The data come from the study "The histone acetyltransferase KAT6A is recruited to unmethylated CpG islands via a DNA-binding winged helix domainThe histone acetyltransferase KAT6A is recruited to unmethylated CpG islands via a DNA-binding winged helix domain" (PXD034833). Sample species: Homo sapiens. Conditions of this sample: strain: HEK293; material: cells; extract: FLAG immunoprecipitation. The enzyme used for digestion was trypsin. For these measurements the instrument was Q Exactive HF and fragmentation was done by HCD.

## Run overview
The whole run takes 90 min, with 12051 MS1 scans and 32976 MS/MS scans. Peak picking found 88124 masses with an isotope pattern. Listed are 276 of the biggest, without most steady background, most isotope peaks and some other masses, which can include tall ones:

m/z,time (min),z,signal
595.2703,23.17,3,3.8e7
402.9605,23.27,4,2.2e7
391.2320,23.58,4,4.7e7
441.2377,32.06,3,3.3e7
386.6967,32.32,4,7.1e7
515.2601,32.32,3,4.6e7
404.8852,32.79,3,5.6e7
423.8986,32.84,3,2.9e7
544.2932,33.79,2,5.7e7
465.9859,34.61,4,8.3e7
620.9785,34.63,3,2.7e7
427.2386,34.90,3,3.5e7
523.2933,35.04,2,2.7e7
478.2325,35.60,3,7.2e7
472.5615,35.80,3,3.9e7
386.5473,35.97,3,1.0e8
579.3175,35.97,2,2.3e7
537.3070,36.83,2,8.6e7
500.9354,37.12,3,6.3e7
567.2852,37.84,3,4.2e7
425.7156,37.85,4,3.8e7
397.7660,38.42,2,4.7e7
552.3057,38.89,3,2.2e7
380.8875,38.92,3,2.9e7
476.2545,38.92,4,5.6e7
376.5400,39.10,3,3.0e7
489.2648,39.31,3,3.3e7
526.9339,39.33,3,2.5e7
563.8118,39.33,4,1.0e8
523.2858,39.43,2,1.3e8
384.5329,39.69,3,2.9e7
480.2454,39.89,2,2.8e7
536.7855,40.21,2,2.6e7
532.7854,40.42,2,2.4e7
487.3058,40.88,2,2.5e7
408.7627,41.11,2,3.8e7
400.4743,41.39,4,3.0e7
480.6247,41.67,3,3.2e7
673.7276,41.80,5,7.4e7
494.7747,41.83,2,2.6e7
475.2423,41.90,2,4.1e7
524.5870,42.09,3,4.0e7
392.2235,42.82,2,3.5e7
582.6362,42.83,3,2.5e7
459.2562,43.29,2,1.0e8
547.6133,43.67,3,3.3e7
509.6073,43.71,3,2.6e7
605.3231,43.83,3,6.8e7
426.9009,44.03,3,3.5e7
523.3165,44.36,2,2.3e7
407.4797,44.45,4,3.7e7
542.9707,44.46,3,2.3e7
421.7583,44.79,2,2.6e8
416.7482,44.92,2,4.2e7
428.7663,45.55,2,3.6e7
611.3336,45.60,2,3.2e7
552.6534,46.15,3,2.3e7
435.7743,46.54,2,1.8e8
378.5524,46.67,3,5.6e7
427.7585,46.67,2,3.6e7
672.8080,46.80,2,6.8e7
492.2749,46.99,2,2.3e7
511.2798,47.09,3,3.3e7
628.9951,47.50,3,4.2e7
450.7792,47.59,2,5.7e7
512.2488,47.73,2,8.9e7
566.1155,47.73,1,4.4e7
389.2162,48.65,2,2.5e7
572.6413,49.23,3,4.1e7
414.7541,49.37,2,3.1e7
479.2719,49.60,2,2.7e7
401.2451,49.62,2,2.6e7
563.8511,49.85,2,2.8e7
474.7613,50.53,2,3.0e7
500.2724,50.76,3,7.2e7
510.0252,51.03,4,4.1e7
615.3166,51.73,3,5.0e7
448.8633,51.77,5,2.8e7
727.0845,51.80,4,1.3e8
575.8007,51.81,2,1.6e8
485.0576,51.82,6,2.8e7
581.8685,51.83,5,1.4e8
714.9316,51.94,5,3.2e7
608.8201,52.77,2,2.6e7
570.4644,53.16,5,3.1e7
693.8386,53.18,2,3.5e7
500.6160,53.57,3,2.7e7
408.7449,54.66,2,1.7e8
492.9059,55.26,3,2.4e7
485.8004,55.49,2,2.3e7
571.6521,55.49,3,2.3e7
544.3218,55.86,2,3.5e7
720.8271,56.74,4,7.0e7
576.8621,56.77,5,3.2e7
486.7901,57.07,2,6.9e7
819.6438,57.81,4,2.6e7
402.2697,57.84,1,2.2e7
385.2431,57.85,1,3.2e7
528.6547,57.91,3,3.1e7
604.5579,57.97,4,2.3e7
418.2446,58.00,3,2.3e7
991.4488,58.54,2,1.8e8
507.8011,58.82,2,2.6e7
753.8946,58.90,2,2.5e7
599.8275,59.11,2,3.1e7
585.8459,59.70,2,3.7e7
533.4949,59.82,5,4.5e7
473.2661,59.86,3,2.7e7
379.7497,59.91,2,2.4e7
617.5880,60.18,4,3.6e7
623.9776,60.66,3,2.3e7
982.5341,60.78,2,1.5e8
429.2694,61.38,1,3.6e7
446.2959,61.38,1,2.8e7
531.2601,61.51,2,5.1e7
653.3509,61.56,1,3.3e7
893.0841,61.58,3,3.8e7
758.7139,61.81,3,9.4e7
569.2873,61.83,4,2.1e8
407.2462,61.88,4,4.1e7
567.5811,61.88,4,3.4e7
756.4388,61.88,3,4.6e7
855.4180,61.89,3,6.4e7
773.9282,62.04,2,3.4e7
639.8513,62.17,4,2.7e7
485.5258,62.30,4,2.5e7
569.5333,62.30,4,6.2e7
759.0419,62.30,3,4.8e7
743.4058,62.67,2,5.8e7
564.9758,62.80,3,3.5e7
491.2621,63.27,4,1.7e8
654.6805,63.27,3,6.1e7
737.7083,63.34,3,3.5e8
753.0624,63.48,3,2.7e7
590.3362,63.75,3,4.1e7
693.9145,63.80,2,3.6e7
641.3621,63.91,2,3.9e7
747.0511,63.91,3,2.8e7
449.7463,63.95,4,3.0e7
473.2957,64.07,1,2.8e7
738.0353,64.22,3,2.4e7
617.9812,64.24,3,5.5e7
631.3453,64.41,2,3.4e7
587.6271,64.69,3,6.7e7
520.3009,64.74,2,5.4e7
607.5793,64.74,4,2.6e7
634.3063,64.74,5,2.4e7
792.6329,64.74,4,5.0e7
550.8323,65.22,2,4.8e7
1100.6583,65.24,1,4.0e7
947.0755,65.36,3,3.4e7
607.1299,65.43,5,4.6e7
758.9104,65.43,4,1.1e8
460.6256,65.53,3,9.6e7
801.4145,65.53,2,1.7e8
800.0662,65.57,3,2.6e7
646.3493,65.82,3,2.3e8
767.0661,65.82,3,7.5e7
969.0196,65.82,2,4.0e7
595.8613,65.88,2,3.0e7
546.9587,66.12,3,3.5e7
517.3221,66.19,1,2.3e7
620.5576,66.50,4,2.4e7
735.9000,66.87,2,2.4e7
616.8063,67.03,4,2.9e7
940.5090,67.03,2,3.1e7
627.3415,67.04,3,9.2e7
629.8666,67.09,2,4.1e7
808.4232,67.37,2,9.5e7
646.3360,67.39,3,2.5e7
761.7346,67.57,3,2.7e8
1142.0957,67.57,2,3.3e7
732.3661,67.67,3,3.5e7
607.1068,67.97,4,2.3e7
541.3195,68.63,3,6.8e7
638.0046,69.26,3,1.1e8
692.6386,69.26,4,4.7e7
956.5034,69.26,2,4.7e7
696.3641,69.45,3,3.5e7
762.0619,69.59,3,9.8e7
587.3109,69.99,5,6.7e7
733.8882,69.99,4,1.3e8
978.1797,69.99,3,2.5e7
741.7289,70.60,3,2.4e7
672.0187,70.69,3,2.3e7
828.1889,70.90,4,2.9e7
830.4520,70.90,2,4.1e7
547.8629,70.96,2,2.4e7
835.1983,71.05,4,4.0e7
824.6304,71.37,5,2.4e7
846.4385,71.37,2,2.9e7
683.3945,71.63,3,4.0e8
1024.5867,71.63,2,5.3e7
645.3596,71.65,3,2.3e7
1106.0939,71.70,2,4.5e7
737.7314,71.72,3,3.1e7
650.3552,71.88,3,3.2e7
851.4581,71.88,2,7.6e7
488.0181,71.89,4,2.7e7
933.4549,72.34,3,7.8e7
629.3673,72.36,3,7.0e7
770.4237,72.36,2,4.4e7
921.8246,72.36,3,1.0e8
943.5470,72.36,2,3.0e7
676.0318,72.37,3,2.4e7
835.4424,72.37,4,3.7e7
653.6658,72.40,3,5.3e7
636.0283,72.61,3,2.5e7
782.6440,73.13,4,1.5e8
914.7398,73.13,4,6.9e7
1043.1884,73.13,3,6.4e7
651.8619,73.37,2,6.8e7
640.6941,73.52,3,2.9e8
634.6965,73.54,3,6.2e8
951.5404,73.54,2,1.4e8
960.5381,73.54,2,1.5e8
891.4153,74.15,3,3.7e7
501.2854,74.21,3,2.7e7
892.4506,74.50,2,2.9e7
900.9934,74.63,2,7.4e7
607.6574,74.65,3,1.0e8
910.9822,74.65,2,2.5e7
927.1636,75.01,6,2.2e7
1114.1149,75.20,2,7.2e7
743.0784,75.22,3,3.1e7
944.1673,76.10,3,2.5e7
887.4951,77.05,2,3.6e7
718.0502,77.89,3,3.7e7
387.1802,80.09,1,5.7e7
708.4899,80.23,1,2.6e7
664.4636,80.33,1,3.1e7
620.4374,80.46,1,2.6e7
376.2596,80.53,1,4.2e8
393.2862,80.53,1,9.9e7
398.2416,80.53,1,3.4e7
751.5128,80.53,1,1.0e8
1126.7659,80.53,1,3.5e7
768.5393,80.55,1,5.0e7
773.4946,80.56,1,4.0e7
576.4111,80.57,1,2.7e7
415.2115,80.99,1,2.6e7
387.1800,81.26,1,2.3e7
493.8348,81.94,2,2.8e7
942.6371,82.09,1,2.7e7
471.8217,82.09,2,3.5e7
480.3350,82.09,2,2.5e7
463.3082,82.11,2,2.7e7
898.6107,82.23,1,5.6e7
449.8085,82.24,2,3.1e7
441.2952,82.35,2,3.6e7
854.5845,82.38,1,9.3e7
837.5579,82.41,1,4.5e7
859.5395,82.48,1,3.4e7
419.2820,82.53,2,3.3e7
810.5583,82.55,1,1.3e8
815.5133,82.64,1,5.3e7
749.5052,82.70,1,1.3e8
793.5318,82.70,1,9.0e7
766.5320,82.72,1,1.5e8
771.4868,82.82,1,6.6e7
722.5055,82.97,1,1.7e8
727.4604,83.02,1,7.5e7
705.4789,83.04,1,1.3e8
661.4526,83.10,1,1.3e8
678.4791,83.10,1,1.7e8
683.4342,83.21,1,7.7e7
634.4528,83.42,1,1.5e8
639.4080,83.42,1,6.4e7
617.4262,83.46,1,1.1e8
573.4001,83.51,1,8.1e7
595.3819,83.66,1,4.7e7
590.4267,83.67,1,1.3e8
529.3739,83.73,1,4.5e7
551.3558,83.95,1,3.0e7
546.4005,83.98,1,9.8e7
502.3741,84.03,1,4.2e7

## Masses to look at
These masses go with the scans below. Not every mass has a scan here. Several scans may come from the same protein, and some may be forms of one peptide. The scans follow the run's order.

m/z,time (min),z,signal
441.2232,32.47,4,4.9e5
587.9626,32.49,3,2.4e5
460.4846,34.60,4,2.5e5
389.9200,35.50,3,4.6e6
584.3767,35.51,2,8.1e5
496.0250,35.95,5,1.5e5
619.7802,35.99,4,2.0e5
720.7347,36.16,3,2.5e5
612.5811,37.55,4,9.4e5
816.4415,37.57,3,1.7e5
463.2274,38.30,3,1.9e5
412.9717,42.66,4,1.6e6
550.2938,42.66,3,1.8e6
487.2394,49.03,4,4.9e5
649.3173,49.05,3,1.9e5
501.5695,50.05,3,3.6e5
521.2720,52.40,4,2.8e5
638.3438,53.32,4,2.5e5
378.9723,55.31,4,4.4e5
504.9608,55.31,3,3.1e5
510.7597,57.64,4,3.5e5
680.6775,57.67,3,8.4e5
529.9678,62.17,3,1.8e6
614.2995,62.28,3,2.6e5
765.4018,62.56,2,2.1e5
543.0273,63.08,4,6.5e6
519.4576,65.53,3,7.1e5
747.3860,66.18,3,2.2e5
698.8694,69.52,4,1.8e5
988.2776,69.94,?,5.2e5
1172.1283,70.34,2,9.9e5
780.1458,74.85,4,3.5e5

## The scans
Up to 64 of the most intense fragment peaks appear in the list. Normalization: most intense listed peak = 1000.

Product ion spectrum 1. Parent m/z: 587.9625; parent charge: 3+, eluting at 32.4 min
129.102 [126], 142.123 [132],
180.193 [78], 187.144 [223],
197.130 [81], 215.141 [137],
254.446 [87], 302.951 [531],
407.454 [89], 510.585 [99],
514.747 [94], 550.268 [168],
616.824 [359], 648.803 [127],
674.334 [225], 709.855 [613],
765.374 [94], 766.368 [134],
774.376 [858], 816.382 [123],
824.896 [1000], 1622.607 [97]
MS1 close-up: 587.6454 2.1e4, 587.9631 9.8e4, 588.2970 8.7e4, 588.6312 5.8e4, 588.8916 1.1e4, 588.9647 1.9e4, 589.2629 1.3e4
Best match: ITEADEKNDRTSLNR
Probability correct: 0.90
Protein: Large ribosomal subunit protein mL46 (MRPL46, Q9H2W6)
Peaks accounted for: y14++ = 824.896, y13++ = 774.376, y12++ = 709.855, y10++ = 616.824, y11++ = 674.334, a2 = 187.144, y14+++ = 550.268, b2 = 215.141, y14-NH3++ = 816.382, y13-H2O++ = 765.374, b2-H2O = 197.130

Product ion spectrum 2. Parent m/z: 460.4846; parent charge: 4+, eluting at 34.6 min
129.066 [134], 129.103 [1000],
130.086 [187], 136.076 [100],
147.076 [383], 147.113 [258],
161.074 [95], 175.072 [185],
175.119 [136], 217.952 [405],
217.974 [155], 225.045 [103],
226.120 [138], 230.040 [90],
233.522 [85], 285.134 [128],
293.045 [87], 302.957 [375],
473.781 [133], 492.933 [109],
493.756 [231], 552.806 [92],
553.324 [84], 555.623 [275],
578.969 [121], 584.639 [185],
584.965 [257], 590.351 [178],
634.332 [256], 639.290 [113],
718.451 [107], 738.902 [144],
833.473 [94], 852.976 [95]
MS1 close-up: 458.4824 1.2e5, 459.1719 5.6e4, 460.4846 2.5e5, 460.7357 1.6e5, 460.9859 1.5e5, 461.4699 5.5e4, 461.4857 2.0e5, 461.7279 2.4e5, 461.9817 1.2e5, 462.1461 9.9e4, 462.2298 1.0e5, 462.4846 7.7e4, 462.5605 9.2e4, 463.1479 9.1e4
Best match: SSGMDKESALDKSDLKK
Probability correct: 0.99
Protein: Zinc finger protein 148 (ZNF148, Q9UQR1)
Peaks accounted for: y1-H2O = 129.103, a2 = 147.076, y15+++ = 555.623, y1 = 147.113, y1-NH3 = 130.086, b2 = 175.072, y16+++ = 584.639, y5 = 590.351, y13++ = 738.902, y8++ = 473.781, y13+++ = 492.933, y6 = 718.451, y7 = 833.473, y10++ = 552.806

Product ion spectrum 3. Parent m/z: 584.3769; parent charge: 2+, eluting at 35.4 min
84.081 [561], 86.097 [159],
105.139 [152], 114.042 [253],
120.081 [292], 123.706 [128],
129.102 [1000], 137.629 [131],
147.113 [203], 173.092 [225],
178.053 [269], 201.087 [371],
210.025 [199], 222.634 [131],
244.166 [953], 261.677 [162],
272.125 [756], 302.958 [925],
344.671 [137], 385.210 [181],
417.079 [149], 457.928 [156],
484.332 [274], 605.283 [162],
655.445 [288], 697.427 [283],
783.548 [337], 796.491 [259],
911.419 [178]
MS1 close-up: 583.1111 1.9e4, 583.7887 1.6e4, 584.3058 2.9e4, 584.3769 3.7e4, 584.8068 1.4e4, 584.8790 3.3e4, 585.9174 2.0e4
Best match: AEAIKALVKPK
Probability correct: 0.99
Protein: Large ribosomal subunit protein eL29 (RPL29, P47914)
Peaks accounted for: y1-H2O = 129.102, y2 = 244.166, b3 = 272.125, K-NH3 immonium = 84.081, b2 = 201.087, y7 = 783.548, y6 = 655.445, b7 = 697.427, y9++ = 484.332, b8 = 796.491, a2 = 173.092, y1 = 147.113, b4 = 385.210, L/I immonium = 86.097

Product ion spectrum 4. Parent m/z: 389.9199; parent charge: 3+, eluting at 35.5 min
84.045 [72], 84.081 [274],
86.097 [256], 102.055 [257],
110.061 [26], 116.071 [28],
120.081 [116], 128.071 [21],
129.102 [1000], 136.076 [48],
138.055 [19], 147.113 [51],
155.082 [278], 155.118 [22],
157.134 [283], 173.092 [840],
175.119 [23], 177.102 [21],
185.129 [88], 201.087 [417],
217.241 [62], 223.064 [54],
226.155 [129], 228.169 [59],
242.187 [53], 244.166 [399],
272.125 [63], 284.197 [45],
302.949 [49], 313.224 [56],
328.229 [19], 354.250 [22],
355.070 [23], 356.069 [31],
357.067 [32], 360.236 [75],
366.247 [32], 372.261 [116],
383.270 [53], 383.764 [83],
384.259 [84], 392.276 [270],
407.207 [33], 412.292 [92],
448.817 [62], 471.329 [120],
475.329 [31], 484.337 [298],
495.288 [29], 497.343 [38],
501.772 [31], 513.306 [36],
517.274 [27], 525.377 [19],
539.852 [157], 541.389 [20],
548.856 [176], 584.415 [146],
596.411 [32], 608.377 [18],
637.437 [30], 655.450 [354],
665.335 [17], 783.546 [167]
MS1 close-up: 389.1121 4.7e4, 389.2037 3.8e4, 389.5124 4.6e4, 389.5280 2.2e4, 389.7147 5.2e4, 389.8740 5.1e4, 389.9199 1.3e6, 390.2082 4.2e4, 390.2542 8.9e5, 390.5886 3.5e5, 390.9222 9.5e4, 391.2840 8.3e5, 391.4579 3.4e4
The same neutral mass as scan 3, in a different charge state and at about the same time. The peaks in common include that scan's b2, b3, y1, y2, y6, y7 and y9++.
Best match: AEAIKALVKPK
Probability correct: 0.99
Protein: Large ribosomal subunit protein eL29 (RPL29, P47914)
Peaks accounted for: y1-H2O = 129.102, a2 = 173.092, b2 = 201.087, y2 = 244.166, y6 = 655.450, y9++ = 484.337, int. AI-CO = 157.134, K-NH3 immonium = 84.081, y7++ = 392.276, E immonium = 102.055, L/I immonium = 86.097, y10++ = 548.856, y7 = 783.546, y10-H2O++ = 539.852, y5 = 584.415, y2-H2O = 226.155, y4 = 471.329, y3 = 372.261, int. KALV = 412.292, int. AI = 185.129, int. AIKA = 384.259, y7-NH3++ = 383.764, E-H2O immonium = 84.045, b3 = 272.125, y8++ = 448.817, int. VK = 228.169, int. AIK = 313.224, int. IK = 242.187, y1 = 147.113, y5-NH3++ = 284.197, b5 = 513.306, b5-H2O = 495.288, y3-H2O = 354.250, y6++ = 328.229

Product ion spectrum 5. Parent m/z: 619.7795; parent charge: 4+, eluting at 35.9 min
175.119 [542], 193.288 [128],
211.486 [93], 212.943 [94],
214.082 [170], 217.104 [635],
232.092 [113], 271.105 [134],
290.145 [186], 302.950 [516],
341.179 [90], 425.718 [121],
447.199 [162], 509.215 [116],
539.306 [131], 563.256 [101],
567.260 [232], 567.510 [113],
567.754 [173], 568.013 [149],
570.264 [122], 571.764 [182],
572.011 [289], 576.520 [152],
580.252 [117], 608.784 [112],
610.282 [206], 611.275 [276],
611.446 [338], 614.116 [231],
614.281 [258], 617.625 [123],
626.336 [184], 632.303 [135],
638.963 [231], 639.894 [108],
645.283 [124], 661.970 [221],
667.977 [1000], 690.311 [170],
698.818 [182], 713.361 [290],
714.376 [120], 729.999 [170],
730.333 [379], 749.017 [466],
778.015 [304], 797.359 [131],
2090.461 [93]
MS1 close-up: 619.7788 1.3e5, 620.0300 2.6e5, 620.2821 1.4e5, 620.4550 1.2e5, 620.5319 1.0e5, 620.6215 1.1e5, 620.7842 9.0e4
Best match: SGSGWSSSRGPYESGSGHSSGLGHR
Probability correct: 0.90
Protein: Hornerin (HRNR, Q86YZ3), a common contaminant
Peaks accounted for: y20+++ = 667.977, y1 = 175.119, y22+++ = 749.017, y21+++ isotope = 730.333, y23+++ = 778.015, y7 = 713.361, y19+++ = 638.963, y6 = 626.336, b3-H2O = 214.082, y21+++ = 729.999, b4-H2O = 271.105, y5 = 539.306, y8++ = 425.718, b3 = 232.092

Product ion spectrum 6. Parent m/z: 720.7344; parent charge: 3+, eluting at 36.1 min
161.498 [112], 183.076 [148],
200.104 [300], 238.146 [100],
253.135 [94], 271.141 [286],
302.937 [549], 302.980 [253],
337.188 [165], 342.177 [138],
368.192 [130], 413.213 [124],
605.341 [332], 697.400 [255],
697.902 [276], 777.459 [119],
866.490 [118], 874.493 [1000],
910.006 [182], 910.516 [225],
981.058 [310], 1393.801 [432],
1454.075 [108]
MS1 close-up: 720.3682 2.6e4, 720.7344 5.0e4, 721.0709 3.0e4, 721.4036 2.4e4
Best match: AQAAAPASVPAQAPKRTQAPTK
Probability correct: 0.60
Protein: Large ribosomal subunit protein eL29 (RPL29, P47914), if the peptide is right
Peaks accounted for: y17++ = 874.493, y13 = 1393.801, y20++ = 981.058, b2 = 200.104, b3 = 271.141, y13++ isotope = 697.902, y13++ = 697.400, y18++ = 910.006, b2-NH3 = 183.076, b4 = 342.177, int. PAQA = 368.192, b5 = 413.213

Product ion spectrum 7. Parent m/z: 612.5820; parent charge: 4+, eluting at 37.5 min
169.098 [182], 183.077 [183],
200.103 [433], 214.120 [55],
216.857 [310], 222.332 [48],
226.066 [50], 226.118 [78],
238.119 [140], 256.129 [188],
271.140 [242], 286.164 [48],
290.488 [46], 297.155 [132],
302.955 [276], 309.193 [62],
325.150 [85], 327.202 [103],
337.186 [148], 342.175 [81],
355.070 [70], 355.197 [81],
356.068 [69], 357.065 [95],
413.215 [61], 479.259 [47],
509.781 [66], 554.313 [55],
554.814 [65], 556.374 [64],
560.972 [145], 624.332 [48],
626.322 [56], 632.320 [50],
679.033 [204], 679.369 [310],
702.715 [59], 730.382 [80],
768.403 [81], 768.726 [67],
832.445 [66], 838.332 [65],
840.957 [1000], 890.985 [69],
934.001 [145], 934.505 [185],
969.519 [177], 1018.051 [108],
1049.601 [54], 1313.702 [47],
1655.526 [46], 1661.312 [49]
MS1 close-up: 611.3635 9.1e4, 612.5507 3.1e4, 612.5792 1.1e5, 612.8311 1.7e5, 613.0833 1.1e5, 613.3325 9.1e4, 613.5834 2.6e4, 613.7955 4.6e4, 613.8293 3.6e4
Best match: AQAAAPASVPAQAPKRTQAPTKASE
Probability correct: 0.90
Protein: Large ribosomal subunit protein eL29 (RPL29, P47914)
Peaks accounted for: y16++ = 840.957, b2 = 200.103, y20+++ isotope = 679.369, b3 = 271.140, y20+++ = 679.033, int. PAS = 256.129, y18++ isotope = 934.505, b2-NH3 = 183.077, int. AP = 169.098, y19++ = 969.519, y18++ = 934.001, y16+++ = 560.972, int. PAS-H2O = 238.119, int. PAQ = 297.155, y20++ = 1018.051, int. PTK = 327.202, b4-NH3 = 325.150, int. PASV = 355.197, b4 = 342.175, y16-NH3++ = 832.445, int. PTK-H2O = 309.193, b5 = 413.215, y21+++ = 702.715, int. AAA = 214.120, y6 = 632.320, y12 = 1313.702

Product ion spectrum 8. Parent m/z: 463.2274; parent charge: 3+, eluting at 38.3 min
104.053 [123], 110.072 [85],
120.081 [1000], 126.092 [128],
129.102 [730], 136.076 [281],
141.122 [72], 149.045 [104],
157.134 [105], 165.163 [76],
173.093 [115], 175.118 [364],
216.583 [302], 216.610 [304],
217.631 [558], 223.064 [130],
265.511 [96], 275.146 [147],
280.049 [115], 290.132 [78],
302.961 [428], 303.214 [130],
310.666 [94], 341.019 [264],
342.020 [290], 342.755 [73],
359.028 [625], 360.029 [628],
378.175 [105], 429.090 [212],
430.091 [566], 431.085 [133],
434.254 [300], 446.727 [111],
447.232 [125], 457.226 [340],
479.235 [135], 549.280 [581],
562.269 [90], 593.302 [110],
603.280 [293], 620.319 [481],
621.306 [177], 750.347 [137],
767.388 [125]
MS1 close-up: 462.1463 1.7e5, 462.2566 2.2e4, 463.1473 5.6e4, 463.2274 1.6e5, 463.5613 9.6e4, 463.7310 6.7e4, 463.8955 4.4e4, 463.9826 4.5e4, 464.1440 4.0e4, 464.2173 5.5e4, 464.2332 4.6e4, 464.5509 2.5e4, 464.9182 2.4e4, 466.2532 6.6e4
Best match: EAKEYFADMKR
Probability correct: 0.99
Protein: DNA topoisomerase 2-alpha (TOP2A, P11388)
Peaks accounted for: F immonium = 120.081, y4 = 549.280, y3++ = 217.631, y5 = 620.319, y1 = 175.118, p-H2O+++ = 457.226, y3 = 434.254, b5-H2O = 603.280, Y immonium = 136.076, y10-NH3++ = 621.306, y4++ = 275.146, b6-H2O = 750.347, y2 = 303.214, y6 = 767.388, M immonium = 104.053, a2 = 173.093, y5++ = 310.666

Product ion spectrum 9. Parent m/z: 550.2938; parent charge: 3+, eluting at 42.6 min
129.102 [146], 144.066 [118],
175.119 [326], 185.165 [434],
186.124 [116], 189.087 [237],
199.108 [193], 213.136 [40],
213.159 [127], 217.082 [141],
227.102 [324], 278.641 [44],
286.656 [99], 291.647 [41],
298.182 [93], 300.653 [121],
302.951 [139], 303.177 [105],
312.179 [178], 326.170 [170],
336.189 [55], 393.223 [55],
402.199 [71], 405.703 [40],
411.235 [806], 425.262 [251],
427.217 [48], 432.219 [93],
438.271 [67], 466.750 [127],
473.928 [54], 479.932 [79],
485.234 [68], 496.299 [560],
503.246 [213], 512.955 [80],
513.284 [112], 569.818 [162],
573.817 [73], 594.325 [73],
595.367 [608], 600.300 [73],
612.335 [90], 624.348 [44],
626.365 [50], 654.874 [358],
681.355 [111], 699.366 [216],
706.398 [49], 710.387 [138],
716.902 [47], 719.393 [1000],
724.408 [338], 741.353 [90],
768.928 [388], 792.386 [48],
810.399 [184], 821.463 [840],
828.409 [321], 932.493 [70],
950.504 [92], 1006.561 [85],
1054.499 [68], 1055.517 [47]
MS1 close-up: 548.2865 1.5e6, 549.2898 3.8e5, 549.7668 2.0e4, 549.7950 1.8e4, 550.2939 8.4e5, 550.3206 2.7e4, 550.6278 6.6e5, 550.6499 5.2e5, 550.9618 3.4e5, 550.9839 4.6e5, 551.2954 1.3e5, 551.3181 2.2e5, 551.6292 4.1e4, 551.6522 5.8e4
Best match: DTGKTPVEPEVAIHR
Probability correct: 0.99
Protein: Small ribosomal subunit protein uS10 (RPS20, P60866)
Peaks accounted for: y7 = 821.463, y7++ = 411.235, y5 = 595.367, y4 = 496.299, y6 = 724.408, y1 = 175.119, int. EP = 227.102, b8 = 828.409, y3 = 425.262, a2 = 189.087, b7 = 699.366, b5 = 503.246, int. TP = 199.108, b8-H2O = 810.399, y2 = 312.179, int. PVE = 326.170, b2 = 217.082, y8-H2O++ = 466.750, b6++ = 300.653, int. GK = 186.124, b7-H2O = 681.355, y8 = 950.504, y10++ = 573.817, b6 = 600.300, b4 = 402.199, y8-H2O = 932.493, b10 = 1054.499, b5-H2O = 485.234, y6-H2O = 706.398, int. TPVE = 427.217, y13++ = 716.902, b6-H2O++ = 291.647, y3++ = 213.136, b8-H2O++ = 405.703

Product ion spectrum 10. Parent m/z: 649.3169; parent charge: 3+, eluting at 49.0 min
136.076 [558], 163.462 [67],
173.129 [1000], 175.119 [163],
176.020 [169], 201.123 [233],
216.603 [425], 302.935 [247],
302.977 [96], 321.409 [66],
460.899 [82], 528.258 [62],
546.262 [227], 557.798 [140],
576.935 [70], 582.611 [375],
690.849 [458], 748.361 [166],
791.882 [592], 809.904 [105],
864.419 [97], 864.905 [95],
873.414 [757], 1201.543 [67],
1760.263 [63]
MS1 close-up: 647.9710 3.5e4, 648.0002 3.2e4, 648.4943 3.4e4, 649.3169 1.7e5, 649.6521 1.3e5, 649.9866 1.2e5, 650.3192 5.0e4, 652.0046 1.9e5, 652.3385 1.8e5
Best match: SLYSDHELRALDENQR
Probability correct: 0.90
Protein: Large ribosomal subunit protein mL46 (MRPL46, Q9H2W6)
Peaks accounted for: a2 = 173.129, y14++ = 873.414, y13++ = 791.882, Y immonium = 136.076, y11++ = 690.849, y14+++ = 582.611, b2 = 201.123, y4 = 546.262, y12++ = 748.361, y1 = 175.119, y9++ = 557.798, y14-NH3++ = 864.905, y4-H2O = 528.258

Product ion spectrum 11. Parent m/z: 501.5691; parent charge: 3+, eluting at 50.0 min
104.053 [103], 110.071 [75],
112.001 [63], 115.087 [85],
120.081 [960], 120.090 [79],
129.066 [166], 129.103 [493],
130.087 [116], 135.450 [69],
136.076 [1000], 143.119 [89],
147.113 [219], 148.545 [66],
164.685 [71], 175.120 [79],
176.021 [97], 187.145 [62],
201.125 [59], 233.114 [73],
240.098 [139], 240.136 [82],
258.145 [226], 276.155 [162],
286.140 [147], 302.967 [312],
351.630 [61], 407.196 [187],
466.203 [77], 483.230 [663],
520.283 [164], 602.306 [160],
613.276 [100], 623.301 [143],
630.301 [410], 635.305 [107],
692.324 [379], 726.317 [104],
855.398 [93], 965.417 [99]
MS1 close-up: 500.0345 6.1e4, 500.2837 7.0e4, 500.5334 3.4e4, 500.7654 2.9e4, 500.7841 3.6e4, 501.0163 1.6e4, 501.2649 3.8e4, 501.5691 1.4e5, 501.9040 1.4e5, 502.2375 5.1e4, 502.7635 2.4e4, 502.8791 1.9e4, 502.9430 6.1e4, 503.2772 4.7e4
Best match: EQSRFYGDLMEK
Probability correct: 0.99
Protein: Probable ATP-dependent RNA helicase DDX23 (DDX23, Q9BUQ8)
Peaks accounted for: Y immonium = 136.076, F immonium = 120.081, b4-H2O = 483.230, y1-H2O = 129.103, b5-H2O = 630.301, y6 = 692.324, y2-H2O = 258.145, y1 = 147.113, y3 = 407.196, y4 = 520.283, y2 = 276.155, int. GDL = 286.140, y10++ = 623.301, b2-H2O = 240.098, y1-NH3 = 130.087, y5 = 635.305, M immonium = 104.053, b8-H2O = 965.417, y7 = 855.398

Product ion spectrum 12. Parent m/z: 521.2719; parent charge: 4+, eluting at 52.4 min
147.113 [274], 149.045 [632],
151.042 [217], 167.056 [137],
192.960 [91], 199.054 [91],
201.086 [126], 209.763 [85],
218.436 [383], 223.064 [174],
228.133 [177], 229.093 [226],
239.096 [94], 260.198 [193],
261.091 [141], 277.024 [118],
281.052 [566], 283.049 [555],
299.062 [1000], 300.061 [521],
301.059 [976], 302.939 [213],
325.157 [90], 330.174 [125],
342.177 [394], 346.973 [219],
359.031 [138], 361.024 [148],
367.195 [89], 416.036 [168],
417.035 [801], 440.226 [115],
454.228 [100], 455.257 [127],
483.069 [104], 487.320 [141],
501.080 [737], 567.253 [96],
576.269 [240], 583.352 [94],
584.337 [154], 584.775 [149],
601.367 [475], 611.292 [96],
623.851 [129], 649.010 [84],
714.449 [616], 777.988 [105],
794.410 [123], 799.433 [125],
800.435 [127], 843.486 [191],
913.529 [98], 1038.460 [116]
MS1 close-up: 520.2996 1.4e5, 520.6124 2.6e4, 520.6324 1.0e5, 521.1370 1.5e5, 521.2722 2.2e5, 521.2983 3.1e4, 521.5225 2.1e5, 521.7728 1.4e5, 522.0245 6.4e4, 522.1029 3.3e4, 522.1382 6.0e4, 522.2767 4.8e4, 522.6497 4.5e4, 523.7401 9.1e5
Best match: EASHKQIMENAEINNIIK
Probability correct: 0.99
Protein: DNA topoisomerase 2-alpha (TOP2A, P11388) (or a close relative)
Peaks accounted for: y6 = 714.449, y5 = 601.367, int. INN = 342.177, y1 = 147.113, b10-NH3++ = 576.269, y2 = 260.198, y7 = 843.486, y5-NH3 = 584.337, b10++ = 584.775, y4 = 487.320, int. INNI = 455.257, b2 = 201.086, b7 = 794.410, b8-H2O++ = 454.228, b11-H2O++ = 611.292

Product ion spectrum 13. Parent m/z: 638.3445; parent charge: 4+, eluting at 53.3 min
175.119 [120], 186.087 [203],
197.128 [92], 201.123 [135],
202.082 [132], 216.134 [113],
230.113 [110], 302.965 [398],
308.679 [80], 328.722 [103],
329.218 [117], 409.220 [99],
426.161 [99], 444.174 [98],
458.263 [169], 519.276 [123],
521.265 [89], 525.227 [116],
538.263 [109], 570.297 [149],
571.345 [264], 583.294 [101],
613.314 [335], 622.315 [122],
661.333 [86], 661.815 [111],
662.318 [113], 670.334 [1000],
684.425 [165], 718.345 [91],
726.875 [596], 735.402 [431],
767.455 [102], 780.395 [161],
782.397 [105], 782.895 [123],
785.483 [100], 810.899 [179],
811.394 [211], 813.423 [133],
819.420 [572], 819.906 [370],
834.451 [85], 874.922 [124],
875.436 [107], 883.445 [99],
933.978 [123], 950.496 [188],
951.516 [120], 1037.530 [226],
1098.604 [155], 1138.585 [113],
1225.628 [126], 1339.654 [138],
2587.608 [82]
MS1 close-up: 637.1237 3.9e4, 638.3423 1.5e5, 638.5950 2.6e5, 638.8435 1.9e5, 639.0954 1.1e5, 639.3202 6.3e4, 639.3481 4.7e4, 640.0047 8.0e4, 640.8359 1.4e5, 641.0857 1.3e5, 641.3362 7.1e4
Best match: ISKEILTQGQINSTSGLNKESFR
Probability correct: 0.99
Protein: Lysine-specific demethylase 9 (RSBN1, Q5VWQ0)
Peaks accounted for: y12++ = 670.334, y13++ = 726.875, y15++ = 819.420, y11++ = 613.314, b5 = 571.345, y9 = 1037.530, y15-NH3++ isotope = 811.394, int. QG = 186.087, y8 = 950.496, y15-NH3++ = 810.899, b4 = 458.263, b6 = 684.425, y6 = 780.395, b10 = 1098.604, y12 = 1339.654, b2 = 201.123, int. NS = 202.082, y11 = 1225.628, y16-NH3++ = 874.922, y9++ = 519.276, y14-NH3++ isotope = 782.895, y17++ = 933.978, y1 = 175.119, b3 = 329.218, y12-NH3++ isotope = 662.318, y10 = 1138.585, int. SK = 216.134, y12-NH3++ = 661.815, int. TQ = 230.113, y4 = 538.263, y14-NH3++ = 782.397, b7-H2O = 767.455, b7 = 785.483, y16++ = 883.445, y3 = 409.220, y12-H2O++ = 661.333

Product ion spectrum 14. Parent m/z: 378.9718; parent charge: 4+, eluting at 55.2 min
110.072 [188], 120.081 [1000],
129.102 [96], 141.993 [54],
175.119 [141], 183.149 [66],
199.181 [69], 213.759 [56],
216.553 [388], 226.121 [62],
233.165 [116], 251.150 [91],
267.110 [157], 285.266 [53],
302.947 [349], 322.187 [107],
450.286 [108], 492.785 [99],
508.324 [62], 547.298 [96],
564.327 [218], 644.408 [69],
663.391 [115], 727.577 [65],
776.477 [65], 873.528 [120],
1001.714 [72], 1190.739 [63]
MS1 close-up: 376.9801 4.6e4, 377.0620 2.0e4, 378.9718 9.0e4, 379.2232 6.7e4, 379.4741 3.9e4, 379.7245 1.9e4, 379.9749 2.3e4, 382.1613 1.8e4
Best match: FLLHEPIVNKFR
Probability correct: 0.99
Protein: Pescadillo homolog (PES1, O00541)
Peaks accounted for: F immonium = 120.081, y4 = 564.327, H immonium = 110.072, int. HE = 267.110, y1 = 175.119, y7 = 873.528, a2 = 233.165, y5 = 663.391, y3 = 450.286, y2 = 322.187, y8-H2O++ = 492.785, y4-NH3 = 547.298, int. LH = 251.150, y6 = 776.477

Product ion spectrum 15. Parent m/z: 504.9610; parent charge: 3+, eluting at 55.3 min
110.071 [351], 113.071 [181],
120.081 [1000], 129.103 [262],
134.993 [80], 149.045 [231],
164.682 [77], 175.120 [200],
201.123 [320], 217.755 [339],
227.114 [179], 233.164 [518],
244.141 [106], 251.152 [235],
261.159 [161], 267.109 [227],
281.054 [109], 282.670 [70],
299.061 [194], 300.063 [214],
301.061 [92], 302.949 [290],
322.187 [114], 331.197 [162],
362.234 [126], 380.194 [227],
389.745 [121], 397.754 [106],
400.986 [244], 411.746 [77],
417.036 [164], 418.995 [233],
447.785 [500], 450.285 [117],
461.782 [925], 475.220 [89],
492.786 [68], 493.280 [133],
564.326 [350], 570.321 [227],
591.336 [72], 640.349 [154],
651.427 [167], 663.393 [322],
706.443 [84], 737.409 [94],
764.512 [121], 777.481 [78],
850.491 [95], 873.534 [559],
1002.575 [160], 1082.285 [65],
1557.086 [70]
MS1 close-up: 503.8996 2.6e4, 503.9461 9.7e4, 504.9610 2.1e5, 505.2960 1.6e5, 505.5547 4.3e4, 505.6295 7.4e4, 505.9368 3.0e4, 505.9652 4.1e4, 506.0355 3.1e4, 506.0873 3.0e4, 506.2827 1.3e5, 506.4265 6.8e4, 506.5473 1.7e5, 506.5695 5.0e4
Same neutral mass as scan 14, at another charge and at about the same time. The peaks in common include that scan's y1, y2, y3, y4, y5 and y7.
Best match: FLLHEPIVNKFR
Probability correct: 0.99
Protein: Pescadillo homolog (PES1, O00541)
Peaks accounted for: F immonium = 120.081, y7 = 873.534, a2 = 233.164, H immonium = 110.071, y4 = 564.326, y5 = 663.393, int. LH = 251.152, int. HE = 267.109, y9++ = 570.321, int. LHE = 380.194, y1 = 175.120, b2 = 261.159, y8 = 1002.575, b5 = 640.349, y8-NH3++ = 493.280, y3 = 450.285, y2 = 322.187, b7 = 850.491, b6 = 737.409, y4++ = 282.670, y8-H2O++ = 492.786

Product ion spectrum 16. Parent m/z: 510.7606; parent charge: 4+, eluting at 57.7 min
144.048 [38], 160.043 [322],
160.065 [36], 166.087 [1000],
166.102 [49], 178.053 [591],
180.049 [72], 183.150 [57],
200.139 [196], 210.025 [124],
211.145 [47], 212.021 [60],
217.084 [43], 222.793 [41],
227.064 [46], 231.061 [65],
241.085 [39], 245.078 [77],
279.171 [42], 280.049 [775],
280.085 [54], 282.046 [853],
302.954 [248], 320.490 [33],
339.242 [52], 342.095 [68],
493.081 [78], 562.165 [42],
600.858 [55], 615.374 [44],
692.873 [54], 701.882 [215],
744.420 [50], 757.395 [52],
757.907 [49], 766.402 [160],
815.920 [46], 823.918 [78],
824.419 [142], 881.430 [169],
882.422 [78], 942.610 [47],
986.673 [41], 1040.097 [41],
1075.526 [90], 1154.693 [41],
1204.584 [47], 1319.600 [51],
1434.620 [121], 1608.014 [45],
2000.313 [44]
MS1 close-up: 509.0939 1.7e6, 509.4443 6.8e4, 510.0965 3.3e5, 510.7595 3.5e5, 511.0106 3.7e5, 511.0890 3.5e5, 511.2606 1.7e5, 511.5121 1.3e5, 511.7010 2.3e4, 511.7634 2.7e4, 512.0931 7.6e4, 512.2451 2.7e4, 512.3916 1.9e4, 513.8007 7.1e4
Best match: AKKPIKYLEESDEDDLF
Probability correct: 0.99
Protein: DNA topoisomerase 2-alpha (TOP2A, P11388)
Peaks accounted for: y1 = 166.087, b12++ = 701.882, b2 = 200.139, b15++ = 881.430, b13++ = 766.402, b14++ isotope = 824.419, b14++ = 823.918, b10++ = 600.858, b12-H2O++ = 692.873, int. KPI = 339.242, b13-H2O++ = 757.395, b8 = 942.610, y2 = 279.171

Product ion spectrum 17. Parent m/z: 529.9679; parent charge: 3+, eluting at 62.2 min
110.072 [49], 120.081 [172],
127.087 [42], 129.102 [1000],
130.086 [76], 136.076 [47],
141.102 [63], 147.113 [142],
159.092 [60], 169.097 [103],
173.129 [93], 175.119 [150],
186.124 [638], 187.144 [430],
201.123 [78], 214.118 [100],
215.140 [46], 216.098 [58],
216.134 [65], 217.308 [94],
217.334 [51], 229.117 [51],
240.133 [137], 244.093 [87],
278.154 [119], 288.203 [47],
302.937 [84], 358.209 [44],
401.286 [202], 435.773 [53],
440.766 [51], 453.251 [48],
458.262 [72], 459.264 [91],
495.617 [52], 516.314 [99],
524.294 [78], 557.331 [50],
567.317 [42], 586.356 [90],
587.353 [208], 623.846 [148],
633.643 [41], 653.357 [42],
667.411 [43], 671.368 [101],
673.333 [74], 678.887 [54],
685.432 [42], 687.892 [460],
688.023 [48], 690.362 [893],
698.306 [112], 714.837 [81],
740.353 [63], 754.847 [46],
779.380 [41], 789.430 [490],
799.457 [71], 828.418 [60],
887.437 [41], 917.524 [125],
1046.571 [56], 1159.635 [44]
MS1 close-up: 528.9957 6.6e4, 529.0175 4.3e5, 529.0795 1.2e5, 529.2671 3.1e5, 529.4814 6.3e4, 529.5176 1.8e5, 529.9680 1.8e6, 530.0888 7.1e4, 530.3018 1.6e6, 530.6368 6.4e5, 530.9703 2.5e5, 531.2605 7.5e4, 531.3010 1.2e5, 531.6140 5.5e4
Best match: NVKSLEKVCADLIR
Probability correct: 0.99
Protein: Small ribosomal subunit protein uS10 (RPS20, P60866)
Peaks accounted for: y6 = 690.362, a2 = 186.124, y7 = 789.430, y12++ = 687.892, y5 = 587.353, y3 = 401.286, y1 = 175.119, y11++ = 623.846, y8 = 917.524, b6 = 671.368, b2 = 214.118, y4 = 516.314, int. SL-CO = 173.129, y8++ = 459.264, p-NH3+++ = 524.294, int. SL = 201.123, y6-NH3 = 673.333, int. KSLE = 458.262, b7 = 799.457, int. KS = 216.134, y9 = 1046.571, y12-H2O++ = 678.887, int. DL = 229.117, b8-H2O++ = 440.766, y2 = 288.203, y10 = 1159.635, b6-H2O = 653.357

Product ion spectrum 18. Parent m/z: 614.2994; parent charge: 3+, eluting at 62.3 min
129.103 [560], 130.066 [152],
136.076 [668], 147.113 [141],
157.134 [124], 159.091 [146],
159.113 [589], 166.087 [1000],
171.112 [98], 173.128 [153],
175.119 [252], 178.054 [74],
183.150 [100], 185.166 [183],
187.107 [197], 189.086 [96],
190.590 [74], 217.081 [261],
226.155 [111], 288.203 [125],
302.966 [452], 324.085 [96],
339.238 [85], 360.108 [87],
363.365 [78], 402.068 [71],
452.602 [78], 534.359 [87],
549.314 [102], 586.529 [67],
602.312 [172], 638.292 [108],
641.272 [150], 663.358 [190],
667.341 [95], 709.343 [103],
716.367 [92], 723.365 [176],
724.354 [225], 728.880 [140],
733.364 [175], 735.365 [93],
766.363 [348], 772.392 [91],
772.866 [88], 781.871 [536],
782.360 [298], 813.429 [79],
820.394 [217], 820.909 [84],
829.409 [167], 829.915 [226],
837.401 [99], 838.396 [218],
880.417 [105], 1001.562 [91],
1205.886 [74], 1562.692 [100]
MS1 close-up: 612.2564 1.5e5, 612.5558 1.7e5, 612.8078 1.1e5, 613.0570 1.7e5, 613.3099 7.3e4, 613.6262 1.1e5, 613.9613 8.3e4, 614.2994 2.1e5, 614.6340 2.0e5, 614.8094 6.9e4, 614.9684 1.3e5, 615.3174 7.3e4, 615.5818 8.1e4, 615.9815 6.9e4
Relative to scan 16, the neutral mass is about 199.14 Da lighter. The peaks in common include scan 16's y1. Moved by the same mass, divided by the ion's charge: scan 16's b12++ to 602.312 (b10++ here), b14++ to 724.354 (b12++ here), b15++ to 781.871 (b13++ here).
Best match: KPIKYLEESDEDDLF
Probability correct: 0.99
Protein: DNA topoisomerase 2-alpha (TOP2A, P11388)
Peaks accounted for: y1 = 166.087, Y immonium = 136.076, b13++ = 781.871, b14-H2O++ isotope = 829.915, b12++ = 724.354, b14++ = 838.396, b10++ = 602.312, b14-H2O++ = 829.409, b2 = 226.155, b13 = 1562.692, b8 = 1001.562, b13-H2O++ = 772.866, b3 = 339.238

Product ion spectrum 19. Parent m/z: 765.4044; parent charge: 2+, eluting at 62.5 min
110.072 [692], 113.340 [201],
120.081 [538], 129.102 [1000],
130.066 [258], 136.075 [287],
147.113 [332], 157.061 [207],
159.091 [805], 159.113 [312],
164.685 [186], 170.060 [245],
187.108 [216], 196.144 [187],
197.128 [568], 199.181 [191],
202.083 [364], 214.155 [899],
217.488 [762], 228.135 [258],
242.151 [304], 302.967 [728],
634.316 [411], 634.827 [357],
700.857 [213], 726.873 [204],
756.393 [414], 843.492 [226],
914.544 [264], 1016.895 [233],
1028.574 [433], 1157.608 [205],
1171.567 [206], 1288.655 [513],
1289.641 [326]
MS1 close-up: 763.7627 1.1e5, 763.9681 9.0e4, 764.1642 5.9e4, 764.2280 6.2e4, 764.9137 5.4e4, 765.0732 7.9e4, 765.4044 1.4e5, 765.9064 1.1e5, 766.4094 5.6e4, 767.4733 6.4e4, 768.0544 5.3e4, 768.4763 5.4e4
Against scan 12, this peptide measures about 552.26 Da lighter. The peaks in common include that scan's y1 and y7. Moved by the same mass: that scan's b7 to 242.151 (b2 here).
Best match: QIMENAEINNIIK
Probability correct: 0.99
Protein: DNA topoisomerase 2-alpha (TOP2A, P11388) (or a close relative)
Peaks accounted for: y1-H2O = 129.102, a2 = 214.155, y11 = 1288.655, y9 = 1028.574, p-H2O++ = 756.393, y1 = 147.113, b2 = 242.151, y7 = 843.492, y10 = 1157.608

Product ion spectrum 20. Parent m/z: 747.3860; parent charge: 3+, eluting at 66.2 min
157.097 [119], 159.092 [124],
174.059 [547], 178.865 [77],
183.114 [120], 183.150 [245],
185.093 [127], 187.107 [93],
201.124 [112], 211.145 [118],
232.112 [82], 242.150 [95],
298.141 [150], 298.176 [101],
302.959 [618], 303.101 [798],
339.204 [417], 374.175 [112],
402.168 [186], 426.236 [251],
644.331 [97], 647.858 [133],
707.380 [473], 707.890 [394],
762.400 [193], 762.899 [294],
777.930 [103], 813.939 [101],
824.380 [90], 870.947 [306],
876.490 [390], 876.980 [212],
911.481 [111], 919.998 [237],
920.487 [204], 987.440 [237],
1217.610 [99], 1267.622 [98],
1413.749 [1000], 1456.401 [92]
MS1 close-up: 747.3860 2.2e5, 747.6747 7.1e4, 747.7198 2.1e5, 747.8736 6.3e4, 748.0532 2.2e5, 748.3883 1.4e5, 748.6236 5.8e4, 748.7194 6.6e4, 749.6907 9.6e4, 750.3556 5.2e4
Best match: [+42.0106]-MEVSPLQPVNENMQVNKIK
Probability correct: 0.90
Protein: DNA topoisomerase 2-alpha (TOP2A, P11388)
Peaks accounted for: y12 = 1413.749, b2 = 303.101, b1 = 174.059, y12++ = 707.380, int. PLQ = 339.204, y15++ = 876.490, y13-NH3++ = 762.899, int. SPLQ = 426.236, int. PL-CO = 183.150, y16++ = 919.998, y13-H2O++ = 762.400, b3 = 402.168, int. SP = 185.093, int. SP-CO = 157.097, int. PL = 211.145, a3 = 374.175, y16-NH3++ = 911.481, int. SPL = 298.176, int. LQ = 242.150, int. VS = 187.107

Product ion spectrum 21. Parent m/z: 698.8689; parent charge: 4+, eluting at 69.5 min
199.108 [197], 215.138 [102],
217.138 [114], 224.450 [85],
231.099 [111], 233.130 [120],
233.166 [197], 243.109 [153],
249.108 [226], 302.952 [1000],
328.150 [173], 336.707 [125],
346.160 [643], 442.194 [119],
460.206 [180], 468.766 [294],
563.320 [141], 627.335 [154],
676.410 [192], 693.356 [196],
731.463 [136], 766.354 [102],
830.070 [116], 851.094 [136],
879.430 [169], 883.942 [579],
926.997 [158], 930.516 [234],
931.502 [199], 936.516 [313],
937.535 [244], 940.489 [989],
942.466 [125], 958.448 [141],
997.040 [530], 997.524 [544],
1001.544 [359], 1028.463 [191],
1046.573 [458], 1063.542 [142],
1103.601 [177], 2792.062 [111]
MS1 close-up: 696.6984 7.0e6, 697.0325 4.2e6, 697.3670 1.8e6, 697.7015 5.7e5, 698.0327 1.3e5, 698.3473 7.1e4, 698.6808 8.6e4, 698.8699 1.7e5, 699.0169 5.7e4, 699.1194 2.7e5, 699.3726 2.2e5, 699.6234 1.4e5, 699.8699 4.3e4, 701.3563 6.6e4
Best match: SKKNEIMVAPDKDYFLIVIQNPTE
Probability correct: 0.90
Protein: Dynein light chain roadblock-type 1 (DYNLRB1, Q9NP97)
Peaks accounted for: b16++ = 940.489, y3 = 346.160, b15++ = 883.942, b17++ = 997.040, b18++ = 1046.573, b9 = 1001.544, b8 = 930.516, y2 = 249.108, b2-NH3 = 199.108, y4 = 460.206, y3-H2O = 328.150, b16+++ = 627.335, int. QN = 243.109, y4-H2O = 442.194, y2-H2O = 231.099

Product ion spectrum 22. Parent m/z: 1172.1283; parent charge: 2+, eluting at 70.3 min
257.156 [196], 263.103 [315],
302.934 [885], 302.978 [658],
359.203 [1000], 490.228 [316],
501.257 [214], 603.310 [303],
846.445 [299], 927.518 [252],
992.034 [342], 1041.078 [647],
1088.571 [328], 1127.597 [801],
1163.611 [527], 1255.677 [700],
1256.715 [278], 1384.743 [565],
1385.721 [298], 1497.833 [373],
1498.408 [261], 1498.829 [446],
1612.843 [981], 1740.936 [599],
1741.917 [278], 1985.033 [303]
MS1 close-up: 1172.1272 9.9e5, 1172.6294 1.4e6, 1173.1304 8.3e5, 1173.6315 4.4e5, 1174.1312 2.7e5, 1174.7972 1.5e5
Best match: FDVQLKDLEKWQNNLLPSR
Probability correct: 0.99
Protein: Small ribosomal subunit protein uS8 (RPS15A, P62244)
Peaks accounted for: y3 = 359.203, y13 = 1612.843, y9 = 1127.597, y10 = 1255.677, y17++ = 1041.078, y14 = 1740.936, y11 = 1384.743, p-NH3++ = 1163.611, y12 isotope = 1498.829, y12 = 1497.833, b9 = 1088.571, b4 = 490.228, b2 = 263.103, b16 = 1985.033, b5 = 603.310, b7 = 846.445, b11-NH3 = 1385.721, y15++ = 927.518

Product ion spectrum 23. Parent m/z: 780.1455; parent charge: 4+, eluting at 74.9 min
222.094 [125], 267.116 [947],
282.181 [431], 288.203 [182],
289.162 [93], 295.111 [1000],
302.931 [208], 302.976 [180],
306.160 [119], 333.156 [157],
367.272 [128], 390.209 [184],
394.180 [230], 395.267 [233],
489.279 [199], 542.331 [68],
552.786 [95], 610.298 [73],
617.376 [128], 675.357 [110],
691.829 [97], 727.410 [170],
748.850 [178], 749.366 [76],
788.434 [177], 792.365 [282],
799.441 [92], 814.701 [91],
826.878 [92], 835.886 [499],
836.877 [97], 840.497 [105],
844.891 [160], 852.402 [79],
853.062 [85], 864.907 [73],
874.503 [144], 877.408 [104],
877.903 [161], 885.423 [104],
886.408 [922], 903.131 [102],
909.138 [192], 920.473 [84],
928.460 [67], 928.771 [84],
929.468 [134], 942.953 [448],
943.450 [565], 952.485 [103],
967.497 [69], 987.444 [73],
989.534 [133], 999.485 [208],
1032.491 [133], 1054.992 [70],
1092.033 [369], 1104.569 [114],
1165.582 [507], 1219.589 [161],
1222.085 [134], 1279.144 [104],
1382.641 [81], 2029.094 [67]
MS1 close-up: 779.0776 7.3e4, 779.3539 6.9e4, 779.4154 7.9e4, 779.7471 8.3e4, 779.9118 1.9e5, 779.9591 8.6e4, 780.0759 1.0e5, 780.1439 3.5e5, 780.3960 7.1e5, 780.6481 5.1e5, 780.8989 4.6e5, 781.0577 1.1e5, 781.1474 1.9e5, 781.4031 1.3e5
Best match: MYVPALIFGQLLTSSNYDDDEKKVTGGR
Probability correct: 0.99
Protein: DNA topoisomerase 2-alpha (TOP2A, P11388)
Peaks accounted for: b2 = 295.111, a2 = 267.116, y16++ = 886.408, y17++ isotope = 943.450, y21++ = 1165.582, y15++ = 835.886, y17++ = 942.953, int. PAL = 282.181, y20++ = 1092.033, y14++ = 792.365, int. PALI = 395.267, b3 = 394.180, y18++ = 999.485, y5 = 489.279, y4 = 390.209, y13++ = 748.850, b7 = 788.434, y11 = 1219.589, y16-NH3++ = 877.903, int. FGQ = 333.156, y8 = 874.503, y22++ = 1222.085, y9 = 989.534, y6 = 617.376, y10 = 1104.569, b6 = 675.357, y16-H2O++ = 877.408, y12++ = 691.829, y10++ = 552.786, y3 = 289.162, y15-H2O++ = 826.878, y12 = 1382.641, y11++ = 610.298, y19-NH3++ = 1054.992, int. PALIF = 542.331

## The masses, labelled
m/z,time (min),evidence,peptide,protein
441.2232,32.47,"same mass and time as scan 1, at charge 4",ITEADEKNDRTSLNR,MRPL46
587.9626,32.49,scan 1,ITEADEKNDRTSLNR,MRPL46
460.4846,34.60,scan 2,SSGMDKESALDKSDLKK,ZNF148
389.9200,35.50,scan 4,AEAIKALVKPK,RPL29
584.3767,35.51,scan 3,AEAIKALVKPK,RPL29
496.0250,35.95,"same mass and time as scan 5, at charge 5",SGSGWSSSRGPYESGSGHSSGLGHR,"HRNR, a contaminant"
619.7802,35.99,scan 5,SGSGWSSSRGPYESGSGHSSGLGHR,"HRNR, a contaminant"
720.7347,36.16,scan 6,AQAAAPASVPAQAPKRTQAPTK (uncertain),"RPL29, if the peptide is right"
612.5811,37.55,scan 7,AQAAAPASVPAQAPKRTQAPTKASE,RPL29
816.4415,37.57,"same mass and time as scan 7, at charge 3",AQAAAPASVPAQAPKRTQAPTKASE,RPL29
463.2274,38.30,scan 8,EAKEYFADMKR,TOP2A
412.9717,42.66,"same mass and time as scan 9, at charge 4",DTGKTPVEPEVAIHR,RPS20
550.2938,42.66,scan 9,DTGKTPVEPEVAIHR,RPS20
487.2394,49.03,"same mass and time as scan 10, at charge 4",SLYSDHELRALDENQR,MRPL46
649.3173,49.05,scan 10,SLYSDHELRALDENQR,MRPL46
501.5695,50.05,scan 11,EQSRFYGDLMEK,DDX23
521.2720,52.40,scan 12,EASHKQIMENAEINNIIK,TOP2A (or a close relative)
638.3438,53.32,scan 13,ISKEILTQGQINSTSGLNKESFR,RSBN1
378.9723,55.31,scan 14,FLLHEPIVNKFR,PES1
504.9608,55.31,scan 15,FLLHEPIVNKFR,PES1
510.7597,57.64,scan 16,AKKPIKYLEESDEDDLF,TOP2A
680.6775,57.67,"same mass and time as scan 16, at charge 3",AKKPIKYLEESDEDDLF,TOP2A
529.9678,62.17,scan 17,NVKSLEKVCADLIR,RPS20
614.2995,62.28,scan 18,KPIKYLEESDEDDLF,TOP2A
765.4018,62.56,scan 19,QIMENAEINNIIK,TOP2A (or a close relative)
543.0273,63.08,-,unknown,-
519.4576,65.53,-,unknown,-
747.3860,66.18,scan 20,[+42.0106]-MEVSPLQPVNENMQVNKIK,TOP2A
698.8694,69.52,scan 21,SKKNEIMVAPDKDYFLIVIQNPTE,DYNLRB1
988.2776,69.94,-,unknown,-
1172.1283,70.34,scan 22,FDVQLKDLEKWQNNLLPSR,RPS15A
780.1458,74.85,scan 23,MYVPALIFGQLLTSSNYDDDEKKVTGGR,TOP2A

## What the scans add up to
- Scans 1 and 10: 2 peptides of Large ribosomal subunit protein mL46 (MRPL46, Q9H2W6). These scans cover residues 82-97 and 137-151 of its 279 residues.
- Scans 3, 4 and 7: 2 peptides of Large ribosomal subunit protein eL29 (RPL29, P47914). These scans cover residues 69-79 and 135-159 of its 159 residues. Scan 6 may belong here too.
- Scans 8, 12, 16, 18, 19, 20 and 23: 7 peptides of DNA topoisomerase 2-alpha (TOP2A, P11388). These scans cover residues 1-19, 135-162, 495-512, 623-633 and 1515-1531 of its 1531 residues. 2 of the peptides could also come from a close relative.
- Scans 9 and 17: 2 peptides of Small ribosomal subunit protein uS10 (RPS20, P60866). These scans cover residues 5-19 and 28-41 of its 119 residues.